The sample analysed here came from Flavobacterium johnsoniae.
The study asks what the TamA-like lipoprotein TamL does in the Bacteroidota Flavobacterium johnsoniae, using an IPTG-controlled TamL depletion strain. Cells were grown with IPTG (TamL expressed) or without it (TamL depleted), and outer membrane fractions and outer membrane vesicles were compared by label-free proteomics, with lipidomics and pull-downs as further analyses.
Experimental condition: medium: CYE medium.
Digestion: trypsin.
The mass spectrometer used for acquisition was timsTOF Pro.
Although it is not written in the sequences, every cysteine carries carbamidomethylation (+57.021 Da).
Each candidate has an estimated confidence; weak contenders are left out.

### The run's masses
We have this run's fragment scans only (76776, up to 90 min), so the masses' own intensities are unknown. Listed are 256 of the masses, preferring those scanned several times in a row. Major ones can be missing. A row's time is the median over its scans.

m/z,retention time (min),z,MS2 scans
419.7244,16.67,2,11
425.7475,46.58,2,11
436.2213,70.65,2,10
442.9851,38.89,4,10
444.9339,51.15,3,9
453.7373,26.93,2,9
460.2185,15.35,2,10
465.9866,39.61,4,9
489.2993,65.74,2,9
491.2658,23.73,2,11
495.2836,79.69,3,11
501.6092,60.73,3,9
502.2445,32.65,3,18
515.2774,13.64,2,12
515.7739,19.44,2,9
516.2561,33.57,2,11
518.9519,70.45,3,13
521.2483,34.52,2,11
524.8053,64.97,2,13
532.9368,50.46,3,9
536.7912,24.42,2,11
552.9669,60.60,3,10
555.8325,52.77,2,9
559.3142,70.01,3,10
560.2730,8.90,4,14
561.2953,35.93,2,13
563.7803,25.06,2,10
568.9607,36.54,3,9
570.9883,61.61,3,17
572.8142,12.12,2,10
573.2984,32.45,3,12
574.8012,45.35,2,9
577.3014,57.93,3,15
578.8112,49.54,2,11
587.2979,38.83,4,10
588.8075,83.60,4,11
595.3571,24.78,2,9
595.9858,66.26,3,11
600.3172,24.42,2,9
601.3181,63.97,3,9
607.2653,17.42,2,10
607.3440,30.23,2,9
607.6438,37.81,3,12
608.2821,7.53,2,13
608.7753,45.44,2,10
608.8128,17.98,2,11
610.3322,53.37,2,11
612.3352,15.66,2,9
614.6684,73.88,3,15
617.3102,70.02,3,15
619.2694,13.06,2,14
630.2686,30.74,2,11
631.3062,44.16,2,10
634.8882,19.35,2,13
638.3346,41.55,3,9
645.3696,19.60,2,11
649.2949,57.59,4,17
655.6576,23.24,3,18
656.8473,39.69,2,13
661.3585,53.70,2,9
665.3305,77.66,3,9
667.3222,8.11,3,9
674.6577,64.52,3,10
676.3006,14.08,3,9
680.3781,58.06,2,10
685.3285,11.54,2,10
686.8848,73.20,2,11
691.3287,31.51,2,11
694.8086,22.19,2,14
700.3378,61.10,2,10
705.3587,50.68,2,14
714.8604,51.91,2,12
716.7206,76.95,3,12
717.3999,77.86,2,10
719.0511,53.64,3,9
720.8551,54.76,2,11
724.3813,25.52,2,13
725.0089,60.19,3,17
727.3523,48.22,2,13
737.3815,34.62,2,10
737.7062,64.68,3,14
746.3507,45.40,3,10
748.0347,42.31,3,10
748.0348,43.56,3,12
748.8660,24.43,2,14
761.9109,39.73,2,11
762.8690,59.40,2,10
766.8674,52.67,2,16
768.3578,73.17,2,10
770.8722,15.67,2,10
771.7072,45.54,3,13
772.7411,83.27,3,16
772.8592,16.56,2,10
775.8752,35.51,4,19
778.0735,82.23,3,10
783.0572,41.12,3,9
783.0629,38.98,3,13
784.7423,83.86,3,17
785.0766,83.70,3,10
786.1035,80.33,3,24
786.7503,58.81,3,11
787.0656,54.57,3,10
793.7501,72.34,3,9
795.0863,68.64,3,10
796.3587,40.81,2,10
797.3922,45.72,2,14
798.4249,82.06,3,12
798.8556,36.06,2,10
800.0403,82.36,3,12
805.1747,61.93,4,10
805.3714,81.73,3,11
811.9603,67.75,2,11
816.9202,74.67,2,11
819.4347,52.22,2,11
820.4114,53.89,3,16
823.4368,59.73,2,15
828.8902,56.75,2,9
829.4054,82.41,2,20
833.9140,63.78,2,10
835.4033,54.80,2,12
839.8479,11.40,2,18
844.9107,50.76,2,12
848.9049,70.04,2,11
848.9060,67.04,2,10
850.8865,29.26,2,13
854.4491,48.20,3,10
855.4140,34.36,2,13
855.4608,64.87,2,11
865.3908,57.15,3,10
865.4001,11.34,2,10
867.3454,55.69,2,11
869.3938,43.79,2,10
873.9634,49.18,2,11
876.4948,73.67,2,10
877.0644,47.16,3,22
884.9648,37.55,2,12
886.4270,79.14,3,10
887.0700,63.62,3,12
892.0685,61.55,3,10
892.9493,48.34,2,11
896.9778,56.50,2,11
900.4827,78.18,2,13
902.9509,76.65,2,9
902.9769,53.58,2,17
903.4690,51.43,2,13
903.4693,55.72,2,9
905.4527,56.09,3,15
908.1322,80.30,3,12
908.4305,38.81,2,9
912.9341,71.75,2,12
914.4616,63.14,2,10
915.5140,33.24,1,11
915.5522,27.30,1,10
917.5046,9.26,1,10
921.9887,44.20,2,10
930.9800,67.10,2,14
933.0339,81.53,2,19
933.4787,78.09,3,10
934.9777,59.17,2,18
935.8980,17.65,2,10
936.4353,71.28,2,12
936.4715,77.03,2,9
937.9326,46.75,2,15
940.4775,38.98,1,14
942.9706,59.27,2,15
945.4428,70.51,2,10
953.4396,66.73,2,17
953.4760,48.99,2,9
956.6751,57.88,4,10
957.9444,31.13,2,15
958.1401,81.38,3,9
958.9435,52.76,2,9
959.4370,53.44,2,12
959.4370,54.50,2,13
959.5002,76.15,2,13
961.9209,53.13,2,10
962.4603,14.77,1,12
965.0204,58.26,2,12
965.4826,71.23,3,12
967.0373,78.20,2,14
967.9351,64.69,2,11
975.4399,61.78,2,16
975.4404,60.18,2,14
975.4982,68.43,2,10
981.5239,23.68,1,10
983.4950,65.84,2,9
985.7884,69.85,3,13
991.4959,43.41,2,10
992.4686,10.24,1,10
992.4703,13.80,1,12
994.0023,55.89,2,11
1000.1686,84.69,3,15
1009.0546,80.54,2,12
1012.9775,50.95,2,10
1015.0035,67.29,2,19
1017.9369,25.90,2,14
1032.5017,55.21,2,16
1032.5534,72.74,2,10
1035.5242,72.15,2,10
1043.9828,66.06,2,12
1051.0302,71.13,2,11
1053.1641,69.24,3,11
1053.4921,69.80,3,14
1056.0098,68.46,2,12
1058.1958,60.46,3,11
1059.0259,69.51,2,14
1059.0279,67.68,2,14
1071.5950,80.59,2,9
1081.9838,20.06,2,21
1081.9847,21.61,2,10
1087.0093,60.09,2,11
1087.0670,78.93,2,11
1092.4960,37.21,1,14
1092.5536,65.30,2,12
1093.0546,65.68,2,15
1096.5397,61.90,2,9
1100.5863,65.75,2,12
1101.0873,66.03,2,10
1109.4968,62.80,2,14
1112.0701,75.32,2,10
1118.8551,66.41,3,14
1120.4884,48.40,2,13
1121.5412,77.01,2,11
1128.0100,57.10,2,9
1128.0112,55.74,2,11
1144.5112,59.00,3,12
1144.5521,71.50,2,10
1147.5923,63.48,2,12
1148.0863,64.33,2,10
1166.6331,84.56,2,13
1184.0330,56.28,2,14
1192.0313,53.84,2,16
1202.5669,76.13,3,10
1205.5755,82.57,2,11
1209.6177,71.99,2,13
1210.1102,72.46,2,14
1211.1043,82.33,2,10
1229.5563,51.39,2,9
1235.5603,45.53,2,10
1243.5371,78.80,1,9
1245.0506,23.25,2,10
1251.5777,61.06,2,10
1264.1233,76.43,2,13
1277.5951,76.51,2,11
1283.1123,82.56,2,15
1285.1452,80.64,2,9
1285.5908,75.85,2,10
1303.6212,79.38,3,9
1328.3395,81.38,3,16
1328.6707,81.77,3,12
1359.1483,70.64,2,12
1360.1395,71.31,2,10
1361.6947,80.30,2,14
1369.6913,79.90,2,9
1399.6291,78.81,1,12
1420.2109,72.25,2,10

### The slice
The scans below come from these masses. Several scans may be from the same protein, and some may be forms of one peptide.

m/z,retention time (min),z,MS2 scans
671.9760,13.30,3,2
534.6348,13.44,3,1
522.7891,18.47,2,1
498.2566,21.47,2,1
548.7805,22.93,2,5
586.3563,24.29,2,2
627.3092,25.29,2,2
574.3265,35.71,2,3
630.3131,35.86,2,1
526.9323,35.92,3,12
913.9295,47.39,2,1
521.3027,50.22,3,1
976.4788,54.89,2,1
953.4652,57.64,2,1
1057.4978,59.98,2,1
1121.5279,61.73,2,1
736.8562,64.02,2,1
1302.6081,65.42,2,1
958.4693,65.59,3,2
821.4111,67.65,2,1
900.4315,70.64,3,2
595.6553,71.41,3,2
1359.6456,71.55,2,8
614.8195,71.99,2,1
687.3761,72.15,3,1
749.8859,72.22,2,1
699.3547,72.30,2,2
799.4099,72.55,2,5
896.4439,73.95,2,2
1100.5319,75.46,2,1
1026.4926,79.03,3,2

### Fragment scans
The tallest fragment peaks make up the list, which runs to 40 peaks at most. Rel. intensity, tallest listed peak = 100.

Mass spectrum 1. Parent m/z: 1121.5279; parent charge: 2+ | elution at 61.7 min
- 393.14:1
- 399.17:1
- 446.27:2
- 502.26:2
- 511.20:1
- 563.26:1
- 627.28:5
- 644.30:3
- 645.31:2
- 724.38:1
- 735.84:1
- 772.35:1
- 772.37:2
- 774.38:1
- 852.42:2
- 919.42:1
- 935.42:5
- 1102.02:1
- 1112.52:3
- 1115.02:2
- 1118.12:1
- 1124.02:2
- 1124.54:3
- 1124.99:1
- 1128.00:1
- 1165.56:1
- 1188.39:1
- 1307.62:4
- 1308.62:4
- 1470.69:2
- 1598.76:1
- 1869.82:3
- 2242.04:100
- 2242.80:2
Peptide candidates:
1. QWTEVQYPQETQYDLTGR, 90%
Peak labels:
446.27	y4
724.38	y6
852.42	y7
1307.62	y11
1470.69	y12
735.84	y12²⁺
1598.76	y13
644.30	b5
772.37	b6
935.42	b7
645.31	y11-H2O²⁺
399.17	b3-NH3
627.28	b5-NH3
1112.52	parent-H2O²⁺
2242.04	parent
1308.62	y11 13C

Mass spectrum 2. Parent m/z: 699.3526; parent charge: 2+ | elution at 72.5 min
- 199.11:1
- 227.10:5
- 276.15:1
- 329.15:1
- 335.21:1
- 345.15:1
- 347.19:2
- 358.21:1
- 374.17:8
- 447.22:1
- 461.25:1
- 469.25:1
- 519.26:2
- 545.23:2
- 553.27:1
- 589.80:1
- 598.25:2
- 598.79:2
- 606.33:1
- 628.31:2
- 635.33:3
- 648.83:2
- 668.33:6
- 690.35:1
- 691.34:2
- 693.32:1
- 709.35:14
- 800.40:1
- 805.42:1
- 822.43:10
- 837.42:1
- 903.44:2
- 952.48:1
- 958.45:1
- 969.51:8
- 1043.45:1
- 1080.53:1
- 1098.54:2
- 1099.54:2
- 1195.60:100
Peptide candidates:
1. TTPEFLFTNAEK, 99%
Peak labels:
276.15	y2
347.19	y3
709.35	y6
822.43	y7
969.51	y8
1098.54	y9
1195.60	y10
648.83	y11²⁺
691.34	y6-H2O
952.48	y8-NH3
1080.53	y9-H2O
690.35	parent-H2O²⁺
199.11	int(TP)
227.10	int(PE)
1099.54	y9 13C

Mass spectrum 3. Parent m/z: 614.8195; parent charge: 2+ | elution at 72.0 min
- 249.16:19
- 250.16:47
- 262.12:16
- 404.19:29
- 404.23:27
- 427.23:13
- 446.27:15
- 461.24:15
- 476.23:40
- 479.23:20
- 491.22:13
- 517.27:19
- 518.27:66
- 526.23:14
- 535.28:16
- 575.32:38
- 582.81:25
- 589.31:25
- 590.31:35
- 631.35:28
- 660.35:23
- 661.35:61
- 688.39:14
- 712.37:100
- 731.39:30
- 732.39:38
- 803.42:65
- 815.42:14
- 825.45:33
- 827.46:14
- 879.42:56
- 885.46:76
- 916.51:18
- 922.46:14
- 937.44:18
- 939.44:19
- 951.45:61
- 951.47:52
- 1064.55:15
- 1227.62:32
Peptide candidates:
1. AAFNLPFYASK, 60%
2. other, 40%
Peak labels:
712.37	y6
825.45	y7
404.19	b4
517.27	b5
404.23	y7-H2O²⁺
922.46	y8-NH3
461.24	y8-H2O²⁺
535.28	y9-NH3²⁺

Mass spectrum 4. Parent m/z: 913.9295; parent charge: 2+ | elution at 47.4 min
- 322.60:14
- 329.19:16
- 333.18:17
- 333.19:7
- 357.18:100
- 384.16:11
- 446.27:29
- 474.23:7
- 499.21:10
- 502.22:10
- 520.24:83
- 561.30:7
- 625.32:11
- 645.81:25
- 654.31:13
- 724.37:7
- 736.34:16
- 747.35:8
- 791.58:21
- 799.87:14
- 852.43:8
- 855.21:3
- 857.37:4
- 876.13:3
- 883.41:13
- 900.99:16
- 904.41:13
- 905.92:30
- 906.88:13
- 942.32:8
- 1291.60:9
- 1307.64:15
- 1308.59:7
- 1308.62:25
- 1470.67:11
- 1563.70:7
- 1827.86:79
Relative to scan 1, this peptide measures about 415.20 Da lighter. Shared peaks include scan 1's y4, y6, y7, y11 and y12. Moved by the same mass: that scan's b6 to 357.18 (b3 here), b7 to 520.24 (b4 here).
Peptide candidates:
1. EVQYPQETQYDLTGR, 99%
Peak labels:
333.19	y3
446.27	y4
561.30	y5
724.37	y6
852.43	y7
1307.64	y11
654.31	y11²⁺
1470.67	y12
799.87	y13²⁺
357.18	b3
520.24	b4
645.81	y11-NH3²⁺
502.22	b4-H2O
857.37	b7-NH3
329.19	a3

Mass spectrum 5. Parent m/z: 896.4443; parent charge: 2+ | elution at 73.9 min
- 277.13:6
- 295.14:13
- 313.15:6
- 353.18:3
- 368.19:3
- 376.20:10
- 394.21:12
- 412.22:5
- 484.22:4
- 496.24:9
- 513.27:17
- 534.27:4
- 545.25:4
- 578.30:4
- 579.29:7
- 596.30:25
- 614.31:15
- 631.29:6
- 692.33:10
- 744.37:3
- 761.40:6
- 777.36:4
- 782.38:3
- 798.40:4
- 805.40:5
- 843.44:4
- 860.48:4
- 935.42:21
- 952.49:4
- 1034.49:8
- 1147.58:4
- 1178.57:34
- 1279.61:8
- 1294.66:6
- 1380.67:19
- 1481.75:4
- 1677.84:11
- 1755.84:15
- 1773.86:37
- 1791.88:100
Peptide candidates:
1. NPTVTTPEFLFTN[Ammonia-loss]AEK, 70%
2. other, 30%
Peak labels:
545.25	y5
692.33	y6
805.40	y7
952.49	y8
1178.57	y10
1279.61	y11
1380.67	y12
1677.84	y15
313.15	b3
412.22	b4
513.27	b5
614.31	b6
782.38	y14-NH3²⁺
295.14	b3-H2O
394.21	b4-H2O
496.24	b5-NH3
596.30	b6-H2O
1791.88	parent

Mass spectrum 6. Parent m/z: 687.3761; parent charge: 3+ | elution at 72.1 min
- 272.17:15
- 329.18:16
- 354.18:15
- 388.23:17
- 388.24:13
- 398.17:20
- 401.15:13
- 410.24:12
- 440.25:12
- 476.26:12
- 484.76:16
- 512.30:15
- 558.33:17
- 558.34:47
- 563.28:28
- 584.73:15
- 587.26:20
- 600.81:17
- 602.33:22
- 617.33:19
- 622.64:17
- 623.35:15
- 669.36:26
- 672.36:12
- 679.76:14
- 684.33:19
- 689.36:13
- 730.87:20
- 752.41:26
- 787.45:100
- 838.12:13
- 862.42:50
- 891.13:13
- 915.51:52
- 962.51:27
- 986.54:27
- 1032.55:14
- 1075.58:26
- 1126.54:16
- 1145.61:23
Peptide candidates:
1. FKTADLGEVLAQTQGINVR, 90%
Peak labels:
388.23	y3
558.34	y5
787.45	y7
915.51	y8
986.54	y9
563.28	b5
862.42	b8
1145.61	b11
669.36	y6-NH3
484.76	y9-H2O²⁺

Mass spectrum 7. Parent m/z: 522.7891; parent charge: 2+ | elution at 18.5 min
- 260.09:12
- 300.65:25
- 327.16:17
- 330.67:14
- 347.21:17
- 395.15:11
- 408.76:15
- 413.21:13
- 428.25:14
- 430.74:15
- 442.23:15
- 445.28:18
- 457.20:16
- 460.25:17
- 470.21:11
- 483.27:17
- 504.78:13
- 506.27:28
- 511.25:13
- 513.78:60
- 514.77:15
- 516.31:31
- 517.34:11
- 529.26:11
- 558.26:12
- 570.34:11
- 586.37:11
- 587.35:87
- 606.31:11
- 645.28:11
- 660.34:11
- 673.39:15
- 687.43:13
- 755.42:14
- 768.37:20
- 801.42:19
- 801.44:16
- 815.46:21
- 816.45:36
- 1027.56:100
Peptide candidates:
1. QTEVAAANIK, 90%
Peak labels:
445.28	y4
516.31	y5
587.35	y6
815.46	y8
529.26	b5
428.25	y4-NH3
511.25	b5-H2O
513.78	parent-H2O²⁺

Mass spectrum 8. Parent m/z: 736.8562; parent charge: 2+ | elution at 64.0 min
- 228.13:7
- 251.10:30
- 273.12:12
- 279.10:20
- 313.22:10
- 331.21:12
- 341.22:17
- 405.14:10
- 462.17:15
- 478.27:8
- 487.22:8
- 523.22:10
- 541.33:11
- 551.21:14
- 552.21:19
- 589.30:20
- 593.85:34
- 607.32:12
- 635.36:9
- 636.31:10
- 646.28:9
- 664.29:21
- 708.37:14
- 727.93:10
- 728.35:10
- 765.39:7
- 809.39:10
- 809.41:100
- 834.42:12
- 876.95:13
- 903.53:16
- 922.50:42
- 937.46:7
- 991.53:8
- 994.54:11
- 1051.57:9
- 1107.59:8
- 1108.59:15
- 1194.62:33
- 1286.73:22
Peptide candidates: unknown

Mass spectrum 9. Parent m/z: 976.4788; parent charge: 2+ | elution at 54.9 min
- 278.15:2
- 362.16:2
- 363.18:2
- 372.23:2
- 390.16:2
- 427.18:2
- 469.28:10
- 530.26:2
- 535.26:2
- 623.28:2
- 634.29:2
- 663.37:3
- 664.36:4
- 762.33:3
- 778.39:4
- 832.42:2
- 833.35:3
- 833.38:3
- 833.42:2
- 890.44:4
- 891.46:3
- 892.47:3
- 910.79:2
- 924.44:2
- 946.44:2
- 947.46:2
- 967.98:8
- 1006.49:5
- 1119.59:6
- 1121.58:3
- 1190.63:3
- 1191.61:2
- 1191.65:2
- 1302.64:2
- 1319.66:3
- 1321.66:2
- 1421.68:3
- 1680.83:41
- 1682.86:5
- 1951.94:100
Peptide candidates:
1. GDVPYTEALDIDGHPQPK, 99%
Peak labels:
372.23	y3
469.28	y4
663.37	y6
778.39	y7
891.46	y8
1006.49	y9
1119.59	y10
1190.63	y11
1319.66	y12
1680.83	y15
890.44	y16²⁺
762.33	b7
833.38	b8
946.44	b9
1302.64	y12-NH3
967.98	parent-NH3²⁺
1951.94	parent
363.18	int(HPQ)
892.47	y8 13C

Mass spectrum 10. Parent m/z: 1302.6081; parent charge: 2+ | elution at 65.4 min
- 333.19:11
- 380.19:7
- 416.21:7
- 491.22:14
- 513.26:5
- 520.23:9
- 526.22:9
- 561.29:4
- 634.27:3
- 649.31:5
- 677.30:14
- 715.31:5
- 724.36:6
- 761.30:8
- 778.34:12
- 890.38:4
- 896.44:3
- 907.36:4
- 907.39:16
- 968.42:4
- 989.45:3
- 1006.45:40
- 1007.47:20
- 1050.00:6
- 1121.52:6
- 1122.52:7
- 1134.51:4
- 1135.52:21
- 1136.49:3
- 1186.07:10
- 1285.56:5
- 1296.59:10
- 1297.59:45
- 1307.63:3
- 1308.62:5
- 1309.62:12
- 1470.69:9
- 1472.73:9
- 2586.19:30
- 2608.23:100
Against scan 1, this peptide measures about 362.16 Da heavier. The peaks in common include scan 1's y6, y11 and y12. Shifted by that mass: that scan's b5 to 1006.45 (b8 here), b6 to 1134.51 (b9 here), b7 to 1297.59 (b10 here).
Peptide candidates:
1. YAQQWTEVQYPQETQYDLTGR, 99%
Peak labels:
333.19	y3
561.29	y5
724.36	y6
1307.63	y11
1470.69	y12
1121.52	y18²⁺
491.22	b4
677.30	b5
778.34	b6
907.39	b7
1006.45	b8
1134.51	b9
1297.59	b10
890.38	b7-NH3
989.45	b8-NH3
1308.62	y11 13C

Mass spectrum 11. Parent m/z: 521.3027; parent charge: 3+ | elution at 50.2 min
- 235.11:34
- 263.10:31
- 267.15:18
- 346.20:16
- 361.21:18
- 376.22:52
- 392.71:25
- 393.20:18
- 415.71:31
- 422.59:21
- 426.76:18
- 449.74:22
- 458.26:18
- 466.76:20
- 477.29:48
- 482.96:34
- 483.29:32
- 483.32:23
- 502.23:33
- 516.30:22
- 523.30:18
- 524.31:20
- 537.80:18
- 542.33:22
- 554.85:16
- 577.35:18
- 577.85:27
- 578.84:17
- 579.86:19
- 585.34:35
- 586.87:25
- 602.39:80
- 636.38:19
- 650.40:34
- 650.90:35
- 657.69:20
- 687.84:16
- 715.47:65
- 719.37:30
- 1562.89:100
Peptide candidates:
1. DFKEAKQLLLTQK, 90%
Peak labels:
376.22	y3
602.39	y5
715.47	y6
650.40	y11²⁺
482.96	y12³⁺
263.10	b2
719.37	b6
577.35	y10-H2O²⁺
577.85	y10-NH3²⁺
502.23	b4-H2O
415.71	b7-NH3²⁺
585.34	b10-NH3²⁺
235.11	a2
650.90	y11²⁺ 13C

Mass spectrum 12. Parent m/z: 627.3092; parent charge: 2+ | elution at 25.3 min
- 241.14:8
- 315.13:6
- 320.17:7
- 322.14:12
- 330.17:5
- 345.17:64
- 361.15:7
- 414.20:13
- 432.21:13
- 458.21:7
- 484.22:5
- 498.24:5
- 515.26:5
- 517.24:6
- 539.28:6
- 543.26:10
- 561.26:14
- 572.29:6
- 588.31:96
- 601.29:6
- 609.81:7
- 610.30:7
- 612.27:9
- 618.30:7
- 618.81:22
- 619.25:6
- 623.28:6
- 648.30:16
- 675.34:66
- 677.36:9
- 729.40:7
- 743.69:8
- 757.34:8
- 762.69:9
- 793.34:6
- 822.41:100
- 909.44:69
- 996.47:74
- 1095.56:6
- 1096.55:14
Peptide candidates:
1. GTVSSFSPATGSR, 90%
Peak labels:
588.31	y6
675.34	y7
822.41	y8
909.44	y9
996.47	y10
345.17	b4
432.21	b5
539.28	y11-H2O²⁺
414.20	b5-H2O
561.26	b6-H2O
648.30	b7-H2O
618.30	parent-H2O²⁺
322.14	int(SSF)

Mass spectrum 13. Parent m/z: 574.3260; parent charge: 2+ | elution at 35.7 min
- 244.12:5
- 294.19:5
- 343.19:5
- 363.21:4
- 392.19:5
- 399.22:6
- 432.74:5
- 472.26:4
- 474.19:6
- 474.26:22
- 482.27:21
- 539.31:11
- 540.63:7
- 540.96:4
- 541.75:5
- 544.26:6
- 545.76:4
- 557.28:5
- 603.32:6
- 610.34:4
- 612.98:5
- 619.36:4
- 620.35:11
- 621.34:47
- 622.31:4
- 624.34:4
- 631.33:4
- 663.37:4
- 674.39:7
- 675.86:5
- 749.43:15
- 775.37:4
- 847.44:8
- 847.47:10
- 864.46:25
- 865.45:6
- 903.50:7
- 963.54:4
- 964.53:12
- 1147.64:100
Peptide candidates:
1. ALVDKFPTTR, 65%
2. AIVDKFPTTR, 35%
Mass alone cannot separate the I and L versions.
Peak labels (first sequence):
474.26	y4
621.34	y5
749.43	y6
864.46	y7
432.74	y7²⁺
482.27	y8²⁺
399.22	b4
674.39	b6
603.32	y5-H2O
847.44	y7-NH3
1147.64	parent

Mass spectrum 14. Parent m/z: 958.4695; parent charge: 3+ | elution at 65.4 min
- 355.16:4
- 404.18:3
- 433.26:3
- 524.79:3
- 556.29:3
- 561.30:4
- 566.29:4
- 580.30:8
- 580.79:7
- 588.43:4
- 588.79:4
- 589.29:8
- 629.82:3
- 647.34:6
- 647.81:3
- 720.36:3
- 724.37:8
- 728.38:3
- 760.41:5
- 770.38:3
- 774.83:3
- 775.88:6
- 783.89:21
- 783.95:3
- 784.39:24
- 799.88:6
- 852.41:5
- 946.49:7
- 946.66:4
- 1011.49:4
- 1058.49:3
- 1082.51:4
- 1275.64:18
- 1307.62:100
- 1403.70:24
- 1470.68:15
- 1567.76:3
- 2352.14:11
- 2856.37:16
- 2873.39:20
Against scan 10, this peptide measures about 269.19 Da heavier. The peaks in common include scan 10's y5, y6, y11 and y12. Moved by the same mass: scan 10's b4 to 760.41 (b6 here), b5 to 946.49 (b7 here), b8 to 1275.64 (b10 here), b9 to 1403.70 (b11 here).
Peptide candidates:
1. RLYAQQWTEVQYPQETQYDLTGR, 99%
Peak labels:
561.30	y5
724.37	y6
852.41	y7
1082.51	y9
1307.62	y11
1470.68	y12
799.88	y13²⁺
433.26	b3
760.41	b6
946.49	b7
588.79	b9²⁺
1275.64	b10
1403.70	b11
783.89	b12²⁺
1011.49	b16²⁺
2873.39	parent
355.16	int(PQE)
784.39	b12²⁺ 13C

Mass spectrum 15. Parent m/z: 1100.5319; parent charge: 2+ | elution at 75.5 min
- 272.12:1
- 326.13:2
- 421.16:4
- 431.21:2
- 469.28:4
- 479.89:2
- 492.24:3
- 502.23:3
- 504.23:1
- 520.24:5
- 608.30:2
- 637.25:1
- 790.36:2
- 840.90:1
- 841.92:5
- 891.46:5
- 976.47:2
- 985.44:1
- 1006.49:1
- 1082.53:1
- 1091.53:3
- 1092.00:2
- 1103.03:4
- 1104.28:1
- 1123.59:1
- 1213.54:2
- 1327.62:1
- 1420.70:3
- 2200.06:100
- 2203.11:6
Against scan 9, this peptide measures about 248.11 Da heavier. The peaks in common include that scan's y4, y8 and y9.
Peptide candidates:
1. TFGDVPYTEALDIDGHPQPK, 90%
Peak labels:
469.28	y4
891.46	y8
1006.49	y9
1420.70	y13
840.90	y15²⁺
976.47	y18²⁺
421.16	b4
520.24	b5
502.23	b5-H2O
492.24	a5
1091.53	parent-H2O²⁺
1092.00	parent-NH3²⁺

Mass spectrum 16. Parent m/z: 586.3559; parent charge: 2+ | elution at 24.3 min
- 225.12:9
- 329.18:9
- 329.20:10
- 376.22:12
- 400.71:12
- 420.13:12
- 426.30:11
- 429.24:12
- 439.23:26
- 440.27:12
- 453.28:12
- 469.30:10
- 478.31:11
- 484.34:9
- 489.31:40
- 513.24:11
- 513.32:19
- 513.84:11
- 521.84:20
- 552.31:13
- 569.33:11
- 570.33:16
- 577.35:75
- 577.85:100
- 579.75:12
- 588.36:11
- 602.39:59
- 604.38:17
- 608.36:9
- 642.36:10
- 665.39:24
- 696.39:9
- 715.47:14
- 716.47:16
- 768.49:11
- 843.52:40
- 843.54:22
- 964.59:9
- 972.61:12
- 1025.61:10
Compared with scan 11, this peptide measures about 390.19 Da lighter. Shared peaks include that scan's y3, y5 and y6. Shifted by that mass: that scan's b6 to 329.18 (b3 here).
Peptide candidates:
1. EAKQLLLTQK, 99%
Peak labels:
376.22	y3
489.31	y4
602.39	y5
715.47	y6
843.52	y7
521.84	y9²⁺
329.18	b3
570.33	b5
1025.61	b9
513.32	y9-NH3²⁺
439.23	b4-H2O
552.31	b5-H2O
665.39	b6-H2O
440.27	b8-H2O²⁺
577.35	parent-H2O²⁺
577.85	parent-NH3²⁺

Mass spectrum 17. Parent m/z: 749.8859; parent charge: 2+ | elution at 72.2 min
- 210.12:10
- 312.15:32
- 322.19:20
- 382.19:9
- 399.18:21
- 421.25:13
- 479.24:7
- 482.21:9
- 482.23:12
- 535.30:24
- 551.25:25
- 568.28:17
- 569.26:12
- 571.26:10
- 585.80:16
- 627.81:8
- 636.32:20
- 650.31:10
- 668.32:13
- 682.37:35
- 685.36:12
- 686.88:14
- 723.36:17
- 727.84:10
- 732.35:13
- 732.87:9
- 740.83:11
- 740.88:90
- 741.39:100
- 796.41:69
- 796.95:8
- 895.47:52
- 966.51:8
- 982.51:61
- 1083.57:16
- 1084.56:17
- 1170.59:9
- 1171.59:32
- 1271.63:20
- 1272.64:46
Peptide candidates:
1. QVTSTSVNFNVFR, 99%
Peak labels:
322.19	y2
421.25	y3
535.30	y4
682.37	y5
796.41	y6
895.47	y7
982.51	y8
1170.59	y10
585.80	y10²⁺
1271.63	y11
636.32	y11²⁺
627.81	y11-NH3²⁺
210.12	b2-H2O
312.15	b3-NH3
685.36	b7-H2O
740.88	parent-H2O²⁺
741.39	parent-H2O²⁺ 13C

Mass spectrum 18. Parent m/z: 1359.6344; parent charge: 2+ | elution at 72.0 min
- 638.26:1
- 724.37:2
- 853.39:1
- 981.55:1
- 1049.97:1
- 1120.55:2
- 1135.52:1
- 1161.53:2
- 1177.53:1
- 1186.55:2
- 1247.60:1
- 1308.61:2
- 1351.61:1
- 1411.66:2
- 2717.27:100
Peptide candidates:
1. LYAQQWTEVQYPQETQ[Deamidated]YDLTGR, 25%
2. LYAQQWTEVQYPQ[Deamidated]ETQYDLTGR, 20%
3. other, 55%
The site of the modification is ambiguous.
Peak labels (first sequence):
724.37	y6
1308.61	y11
1247.60	b10
1177.53	y19-NH3²⁺

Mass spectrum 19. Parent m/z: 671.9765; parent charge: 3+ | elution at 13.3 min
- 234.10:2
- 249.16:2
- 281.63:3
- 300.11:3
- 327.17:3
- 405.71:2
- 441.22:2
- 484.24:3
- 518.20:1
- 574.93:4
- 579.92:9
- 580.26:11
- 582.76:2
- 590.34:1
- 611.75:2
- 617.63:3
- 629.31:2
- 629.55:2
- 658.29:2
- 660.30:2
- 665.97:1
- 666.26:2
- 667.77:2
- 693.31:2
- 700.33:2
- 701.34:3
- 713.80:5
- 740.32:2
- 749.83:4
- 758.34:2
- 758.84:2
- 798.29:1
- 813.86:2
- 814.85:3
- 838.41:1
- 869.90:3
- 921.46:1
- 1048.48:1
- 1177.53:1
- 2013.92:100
Peptide candidates:
1. YLHSQAHEETDDAQIEK, 90%
Peak labels:
1048.48	y9
1177.53	y10
693.31	y12²⁺
617.63	y16³⁺
629.31	b5
700.33	b6
713.80	b12²⁺
869.90	b15²⁺
580.26	y10-H2O²⁺
740.32	b13-H2O²⁺
249.16	a2
665.97	parent-H2O³⁺
2013.92	parent

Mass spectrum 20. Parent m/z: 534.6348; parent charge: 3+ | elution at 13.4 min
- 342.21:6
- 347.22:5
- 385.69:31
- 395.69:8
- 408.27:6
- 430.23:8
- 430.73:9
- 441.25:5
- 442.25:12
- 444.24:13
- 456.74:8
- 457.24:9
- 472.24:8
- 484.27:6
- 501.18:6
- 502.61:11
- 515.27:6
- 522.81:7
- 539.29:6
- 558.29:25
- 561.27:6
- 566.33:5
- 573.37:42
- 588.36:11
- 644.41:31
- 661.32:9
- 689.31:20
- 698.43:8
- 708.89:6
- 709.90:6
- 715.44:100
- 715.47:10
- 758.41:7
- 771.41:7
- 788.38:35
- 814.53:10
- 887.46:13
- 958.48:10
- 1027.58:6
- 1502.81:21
Peptide candidates:
1. VSDKQTEVAAANIKK, 99%
Peak labels:
573.37	y5
644.41	y6
715.44	y7
814.53	y8
522.81	y10²⁺
1502.81	y14
430.23	b4
558.29	b5
788.38	b7
887.46	b8
444.24	b8²⁺
958.48	b9
515.27	b10²⁺
698.43	y7-NH3
1027.58	y10-NH3
385.69	b7-H2O²⁺

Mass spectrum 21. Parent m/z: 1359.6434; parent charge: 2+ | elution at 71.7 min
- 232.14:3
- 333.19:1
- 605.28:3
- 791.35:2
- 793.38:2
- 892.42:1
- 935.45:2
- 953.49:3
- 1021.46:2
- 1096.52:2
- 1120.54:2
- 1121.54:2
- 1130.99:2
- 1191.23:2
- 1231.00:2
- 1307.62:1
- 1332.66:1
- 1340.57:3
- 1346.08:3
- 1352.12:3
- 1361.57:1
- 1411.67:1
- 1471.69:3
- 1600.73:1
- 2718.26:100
Peptide candidates:
1. LYAQ[Deamidated]QWTEVQYPQETQYDLTGR, 50%
2. LYAQQ[Deamidated]WTEVQYPQETQYDLTGR, 40%
3. other, 10%
The site of the modification is ambiguous.
Peak labels (first sequence):
232.14	y2
333.19	y3
1307.62	y11
1121.54	y18²⁺
605.28	b5
892.42	b7
1021.46	b8
1120.54	b9
1411.67	b11
935.45	y8-H2O
791.35	y13-NH3²⁺
2718.26	parent

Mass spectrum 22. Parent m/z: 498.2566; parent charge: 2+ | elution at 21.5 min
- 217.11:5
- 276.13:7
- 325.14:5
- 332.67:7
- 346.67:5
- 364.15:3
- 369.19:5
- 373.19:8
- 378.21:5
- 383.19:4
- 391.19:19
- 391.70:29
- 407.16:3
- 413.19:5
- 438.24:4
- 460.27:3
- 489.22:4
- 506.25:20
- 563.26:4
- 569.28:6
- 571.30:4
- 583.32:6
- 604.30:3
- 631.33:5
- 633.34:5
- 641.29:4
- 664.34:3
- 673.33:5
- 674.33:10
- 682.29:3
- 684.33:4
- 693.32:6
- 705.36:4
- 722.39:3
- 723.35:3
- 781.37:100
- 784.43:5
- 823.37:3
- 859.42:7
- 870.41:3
Peptide candidates:
1. TIPDRHWA, 98%
Peak labels:
276.13	y2
413.19	y3
569.28	y4
684.33	y5
781.37	y6
391.19	y6²⁺
583.32	b5
369.19	int(PDR)
506.25	int(PDRH)

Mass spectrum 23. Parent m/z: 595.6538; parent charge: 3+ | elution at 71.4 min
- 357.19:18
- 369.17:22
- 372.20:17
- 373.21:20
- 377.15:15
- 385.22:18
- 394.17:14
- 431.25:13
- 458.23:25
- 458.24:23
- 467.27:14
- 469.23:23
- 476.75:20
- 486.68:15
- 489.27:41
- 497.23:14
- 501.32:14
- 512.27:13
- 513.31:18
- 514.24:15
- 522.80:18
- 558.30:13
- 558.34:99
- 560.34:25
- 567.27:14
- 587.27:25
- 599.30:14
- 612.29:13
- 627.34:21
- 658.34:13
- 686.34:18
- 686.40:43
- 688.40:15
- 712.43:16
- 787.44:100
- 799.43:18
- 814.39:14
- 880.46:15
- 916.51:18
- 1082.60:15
Relative to scan 6, the neutral mass is about 275.17 Da lighter. Recurring here: scan 6's y5 and y7. Shifted by that mass: that scan's b8 to 587.27 (b6 here).
Peptide candidates:
1. TADLGEVLAQTQGINVR, 99%
Peak labels:
501.32	y4
558.34	y5
686.40	y6
787.44	y7
458.23	b5
587.27	b6
686.34	b7
799.43	b8
385.22	y7-H2O²⁺
1082.60	y10-NH3
658.34	a7

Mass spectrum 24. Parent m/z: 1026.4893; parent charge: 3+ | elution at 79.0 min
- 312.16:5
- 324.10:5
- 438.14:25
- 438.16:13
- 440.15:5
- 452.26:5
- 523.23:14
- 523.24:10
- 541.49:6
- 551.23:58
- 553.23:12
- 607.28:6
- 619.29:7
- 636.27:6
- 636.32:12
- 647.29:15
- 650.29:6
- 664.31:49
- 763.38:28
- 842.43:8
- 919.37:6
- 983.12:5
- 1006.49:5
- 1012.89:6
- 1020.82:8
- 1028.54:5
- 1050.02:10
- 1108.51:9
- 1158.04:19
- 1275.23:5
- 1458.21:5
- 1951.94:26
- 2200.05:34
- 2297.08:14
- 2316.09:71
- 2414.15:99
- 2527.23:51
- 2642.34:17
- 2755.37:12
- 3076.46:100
Peptide candidates:
1. CYNILVDTFGDVPYTEALDIDGHPQPK, 90%
Peak labels:
1006.49	y9
1951.94	y18
1050.02	y19²⁺
2200.05	y20
1158.04	y21²⁺
2414.15	y22
2527.23	y23
324.10	b2
438.14	b3
551.23	b4
664.31	b5
763.38	b6
2297.08	y21-H2O
647.29	b5-NH3
1108.51	b9-H2O
523.23	a4
636.32	a5
1020.82	parent-NH3³⁺
312.16	int(DVP)

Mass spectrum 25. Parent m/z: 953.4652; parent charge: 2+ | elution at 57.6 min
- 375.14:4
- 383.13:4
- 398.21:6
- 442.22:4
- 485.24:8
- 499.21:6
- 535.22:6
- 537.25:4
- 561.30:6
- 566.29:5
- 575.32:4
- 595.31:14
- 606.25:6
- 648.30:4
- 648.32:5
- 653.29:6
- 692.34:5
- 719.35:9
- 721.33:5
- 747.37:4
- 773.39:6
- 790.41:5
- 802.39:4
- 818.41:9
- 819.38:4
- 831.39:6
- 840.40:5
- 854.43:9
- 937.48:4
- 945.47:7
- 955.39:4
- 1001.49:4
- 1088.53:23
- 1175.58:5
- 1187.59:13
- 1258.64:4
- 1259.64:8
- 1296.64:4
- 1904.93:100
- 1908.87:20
Peptide candidates:
1. INEQYAVSFTSAPTYSK, 90%
Peak labels:
595.31	y5
854.43	y8
1001.49	y9
1088.53	y10
1187.59	y11
1258.64	y12
485.24	b4
648.30	b5
719.35	b6
818.41	b7
831.39	y15-NH3²⁺
790.41	a7
535.22	int(NEQY)

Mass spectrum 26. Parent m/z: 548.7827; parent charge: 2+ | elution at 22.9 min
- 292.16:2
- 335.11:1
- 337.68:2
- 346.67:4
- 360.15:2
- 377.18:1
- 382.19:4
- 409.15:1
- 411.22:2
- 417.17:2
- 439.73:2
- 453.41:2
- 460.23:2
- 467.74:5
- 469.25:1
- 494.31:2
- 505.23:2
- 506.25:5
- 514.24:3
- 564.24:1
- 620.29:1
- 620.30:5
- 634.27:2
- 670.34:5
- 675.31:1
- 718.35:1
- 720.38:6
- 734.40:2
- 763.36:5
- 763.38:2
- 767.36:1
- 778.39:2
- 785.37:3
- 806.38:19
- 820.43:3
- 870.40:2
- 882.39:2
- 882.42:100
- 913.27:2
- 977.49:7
Relative to scan 22, the neutral mass is about 101.05 Da heavier. Moved by the same mass: that scan's y2 to 377.18 (y3 here), y3 to 514.24 (y4 here), y4 to 670.34 (y5 here), y5 to 785.37 (y6 here), y6 to 882.42 (y7 here).
Peptide candidates:
1. TIPDRHWAT, 99%
Peak labels:
377.18	y3
514.24	y4
670.34	y5
785.37	y6
882.42	y7
292.16	b5²⁺
720.38	b6
977.49	b8
767.36	y6-H2O
506.25	int(PDRH)

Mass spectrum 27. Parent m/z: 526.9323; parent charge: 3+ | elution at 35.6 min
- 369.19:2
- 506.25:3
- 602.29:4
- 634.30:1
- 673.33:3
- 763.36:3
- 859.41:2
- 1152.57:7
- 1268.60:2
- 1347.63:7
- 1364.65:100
Compared with scan 26, this peptide measures about 482.22 Da heavier. Shifted by that mass: scan 26's y3 to 859.41 (y6 here), y5 to 1152.57 (y8 here), y7 to 1364.65 (y10 here).
Peptide candidates:
1. TIPDRHWATYYR, 99%
Peak labels:
602.29	y4
673.33	y5
859.41	y6
1152.57	y8
634.30	y9²⁺
1364.65	y10
1347.63	y10-NH3
369.19	int(PDR)
506.25	int(PDRH)
763.36	int(PDRHWA)

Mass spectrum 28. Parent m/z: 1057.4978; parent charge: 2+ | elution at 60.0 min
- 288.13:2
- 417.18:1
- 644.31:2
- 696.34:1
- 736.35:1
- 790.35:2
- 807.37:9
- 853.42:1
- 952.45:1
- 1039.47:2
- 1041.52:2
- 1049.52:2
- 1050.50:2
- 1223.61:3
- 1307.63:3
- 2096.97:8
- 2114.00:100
Against scan 1, this peptide measures about 128.06 Da lighter. Recurring here: scan 1's y11. Moved by the same mass: that scan's b6 to 644.31 (b5 here), b7 to 807.37 (b6 here).
Peptide candidates:
1. WTEVQYPQETQYDLTGR, 90%
Peak labels:
1307.63	y11
288.13	b2
417.18	b3
644.31	b5
807.37	b6
790.35	b6-NH3
2114.00	parent

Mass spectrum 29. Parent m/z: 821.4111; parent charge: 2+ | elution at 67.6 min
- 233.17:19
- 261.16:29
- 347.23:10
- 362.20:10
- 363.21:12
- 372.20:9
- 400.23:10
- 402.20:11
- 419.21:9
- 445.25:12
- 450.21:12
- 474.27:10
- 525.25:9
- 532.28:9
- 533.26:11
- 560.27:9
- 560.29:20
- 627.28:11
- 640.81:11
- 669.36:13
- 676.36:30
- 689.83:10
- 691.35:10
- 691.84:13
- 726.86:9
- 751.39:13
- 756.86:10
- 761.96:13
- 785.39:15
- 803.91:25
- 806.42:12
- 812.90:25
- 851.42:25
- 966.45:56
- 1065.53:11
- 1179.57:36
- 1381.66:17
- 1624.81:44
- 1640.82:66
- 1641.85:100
Peptide candidates:
1. IFTTNVDTFEEVAR, 99%
Peak labels:
474.27	y4
851.42	y7
966.45	y8
1065.53	y9
533.26	y9²⁺
1179.57	y10
640.81	y11²⁺
1381.66	y12
261.16	b2
362.20	b3
676.36	b6
445.25	b4-H2O
560.27	b5-NH3
233.17	a2
812.90	parent-NH3²⁺

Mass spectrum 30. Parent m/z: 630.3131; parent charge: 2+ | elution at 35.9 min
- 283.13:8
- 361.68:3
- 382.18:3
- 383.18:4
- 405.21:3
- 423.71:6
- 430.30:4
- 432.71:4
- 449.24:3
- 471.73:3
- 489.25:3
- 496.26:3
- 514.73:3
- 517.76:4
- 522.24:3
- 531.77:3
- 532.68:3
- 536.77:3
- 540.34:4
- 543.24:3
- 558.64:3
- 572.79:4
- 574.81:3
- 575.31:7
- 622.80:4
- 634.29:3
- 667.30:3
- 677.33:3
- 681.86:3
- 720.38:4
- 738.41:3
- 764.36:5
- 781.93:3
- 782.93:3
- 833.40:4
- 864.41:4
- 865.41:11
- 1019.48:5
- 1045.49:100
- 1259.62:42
Peptide candidates:
1. TIPDRHWATY, 25%
2. other, 75%
Peak labels:
283.13	y2
833.40	y6
1045.49	y8
720.38	b6
489.25	b8²⁺
522.24	y4-H2O
514.73	y8-NH3²⁺
1259.62	parent

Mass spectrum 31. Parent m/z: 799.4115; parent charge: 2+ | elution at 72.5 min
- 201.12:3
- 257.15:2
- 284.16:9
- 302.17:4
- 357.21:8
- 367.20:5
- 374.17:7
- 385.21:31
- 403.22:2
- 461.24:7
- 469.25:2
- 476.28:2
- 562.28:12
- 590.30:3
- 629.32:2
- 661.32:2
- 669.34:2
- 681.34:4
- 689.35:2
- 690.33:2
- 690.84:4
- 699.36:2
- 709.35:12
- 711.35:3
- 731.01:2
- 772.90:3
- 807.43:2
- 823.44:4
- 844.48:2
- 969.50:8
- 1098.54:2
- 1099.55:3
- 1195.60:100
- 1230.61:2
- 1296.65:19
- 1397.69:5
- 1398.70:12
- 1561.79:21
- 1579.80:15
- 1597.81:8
Against scan 2, this peptide measures about 200.12 Da heavier. The peaks in common include scan 2's y6, y8, y9 and y10.
Peptide candidates:
1. TVTTPEFLFTNAEK, 99%
Peak labels:
461.24	y4
562.28	y5
709.35	y6
969.50	y8
1098.54	y9
1195.60	y10
1296.65	y11
1397.69	y12
699.36	y12²⁺
201.12	b2
302.17	b3
403.22	b4
629.32	b6
690.33	y12-H2O²⁺
690.84	y12-NH3²⁺
284.16	b3-H2O
385.21	b4-H2O
1597.81	parent
374.17	int(PEF)
1099.55	y9 13C

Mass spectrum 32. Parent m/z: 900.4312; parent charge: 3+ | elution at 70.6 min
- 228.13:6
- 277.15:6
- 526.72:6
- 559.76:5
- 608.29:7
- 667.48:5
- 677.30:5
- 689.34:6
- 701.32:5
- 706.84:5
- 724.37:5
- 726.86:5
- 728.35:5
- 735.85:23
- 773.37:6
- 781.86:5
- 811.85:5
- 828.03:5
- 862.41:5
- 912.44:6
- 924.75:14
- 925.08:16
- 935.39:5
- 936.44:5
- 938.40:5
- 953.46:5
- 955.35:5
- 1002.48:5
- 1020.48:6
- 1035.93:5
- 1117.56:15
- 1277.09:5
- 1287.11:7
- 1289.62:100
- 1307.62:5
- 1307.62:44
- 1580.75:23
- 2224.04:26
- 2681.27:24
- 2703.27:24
Peptide candidates: unassigned

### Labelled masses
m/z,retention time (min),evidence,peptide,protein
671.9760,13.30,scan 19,YLHSQAHEETDDAQIEK,"Membrane fusion protein, multidrug efflux system (A0A1M5JDU9)"
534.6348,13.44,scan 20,VSDKQTEVAAANIKK,"Membrane fusion protein, multidrug efflux system (A0A1M5JDU9)"
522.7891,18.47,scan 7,QTEVAAANIK,"Membrane fusion protein, multidrug efflux system (A0A1M5JDU9)"
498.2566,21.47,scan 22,TIPDRHWA,RagB/SusD domain protein (A5FMX2)
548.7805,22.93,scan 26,TIPDRHWAT,RagB/SusD domain protein (A5FMX2)
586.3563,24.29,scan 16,EAKQLLLTQK,RagB/SusD domain protein (A5FMX2)
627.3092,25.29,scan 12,GTVSSFSPATGSR,"Membrane fusion protein, multidrug efflux system (A0A1M5JDU9)"
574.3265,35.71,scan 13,ALVDKFPTTR (I or L uncertain),DUF6268 domain-containing protein (A0A1M5FR34)
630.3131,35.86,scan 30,TIPDRHWATY (only a guess),"RagB/SusD domain protein (A5FMX2), if the peptide is right"
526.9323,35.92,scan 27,TIPDRHWATYYR,RagB/SusD domain protein (A5FMX2)
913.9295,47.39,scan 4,EVQYPQETQYDLTGR,RagB/SusD domain protein (A5FMX2)
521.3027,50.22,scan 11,DFKEAKQLLLTQK,RagB/SusD domain protein (A5FMX2)
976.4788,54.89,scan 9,GDVPYTEALDIDGHPQPK,RagB/SusD domain protein (A5FMX2)
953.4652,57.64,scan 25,INEQYAVSFTSAPTYSK,"TonB-dependent receptor, plug (A5FF33)"
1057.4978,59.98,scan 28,WTEVQYPQETQYDLTGR,RagB/SusD domain protein (A5FMX2)
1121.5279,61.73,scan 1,QWTEVQYPQETQYDLTGR,RagB/SusD domain protein (A5FMX2)
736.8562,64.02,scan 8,unlabelled,-
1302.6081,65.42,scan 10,YAQQWTEVQYPQETQYDLTGR,RagB/SusD domain protein (A5FMX2)
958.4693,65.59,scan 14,RLYAQQWTEVQYPQETQYDLTGR,RagB/SusD domain protein (A5FMX2)
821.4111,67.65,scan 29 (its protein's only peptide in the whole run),IFTTNVDTFEEVAR,"Enamine deaminase RidA, house cleaning of reactive enamine intermediates, YjgF/YER057c/UK114 family (A0A1M7BSP1) (rests on one peptide)"
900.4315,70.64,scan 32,unlabelled,-
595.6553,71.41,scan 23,TADLGEVLAQTQGINVR,"TonB-dependent receptor, plug (A5FF33)"
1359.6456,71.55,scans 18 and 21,LYAQ[Deamidated]QWTEVQYPQETQYDLTGR (site uncertain),RagB/SusD domain protein (A5FMX2)
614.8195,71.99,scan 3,AAFNLPFYASK (uncertain),"DUF6268 domain-containing protein (A0A1M5FR34), if the peptide is right"
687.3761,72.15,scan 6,FKTADLGEVLAQTQGINVR,"TonB-dependent receptor, plug (A5FF33)"
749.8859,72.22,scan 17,QVTSTSVNFNVFR,RagB/SusD domain protein (A5FMX2)
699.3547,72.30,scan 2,TTPEFLFTNAEK,RagB/SusD domain protein (A5FMX2)
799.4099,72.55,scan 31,TVTTPEFLFTNAEK,RagB/SusD domain protein (A5FMX2)
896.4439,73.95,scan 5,NPTVTTPEFLFTN[Ammonia-loss]AEK (uncertain),"RagB/SusD domain protein (A5FMX2), if the peptide is right"
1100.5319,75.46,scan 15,TFGDVPYTEALDIDGHPQPK,RagB/SusD domain protein (A5FMX2)
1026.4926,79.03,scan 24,CYNILVDTFGDVPYTEALDIDGHPQPK,RagB/SusD domain protein (A5FMX2)

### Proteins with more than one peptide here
- Scans 1, 2, 4, 9, 10, 11, 14, 15, 16, 17, 21, 22, 24, 26, 27, 28 and 31: 17 peptides of RagB/SusD domain protein (Fjoh_0404, A5FMX2). These scans cover residues 33-46, 51-97, 102-114 and 141-167 of its 488 residues. Scans 5, 18 and 30 may belong here too.
- Scans 6, 23 and 25: 3 peptides of TonB-dependent receptor, plug (Fjoh_3179, A5FF33). These scans cover residues 139-157 and 442-458 of its 788 residues.
- Scans 7, 12, 19 and 20: 4 peptides of Membrane fusion protein, multidrug efflux system (SAMN05444388_102477, A0A1M5JDU9). These scans cover residues 29-45, 197-211 and 296-308 of its 359 residues.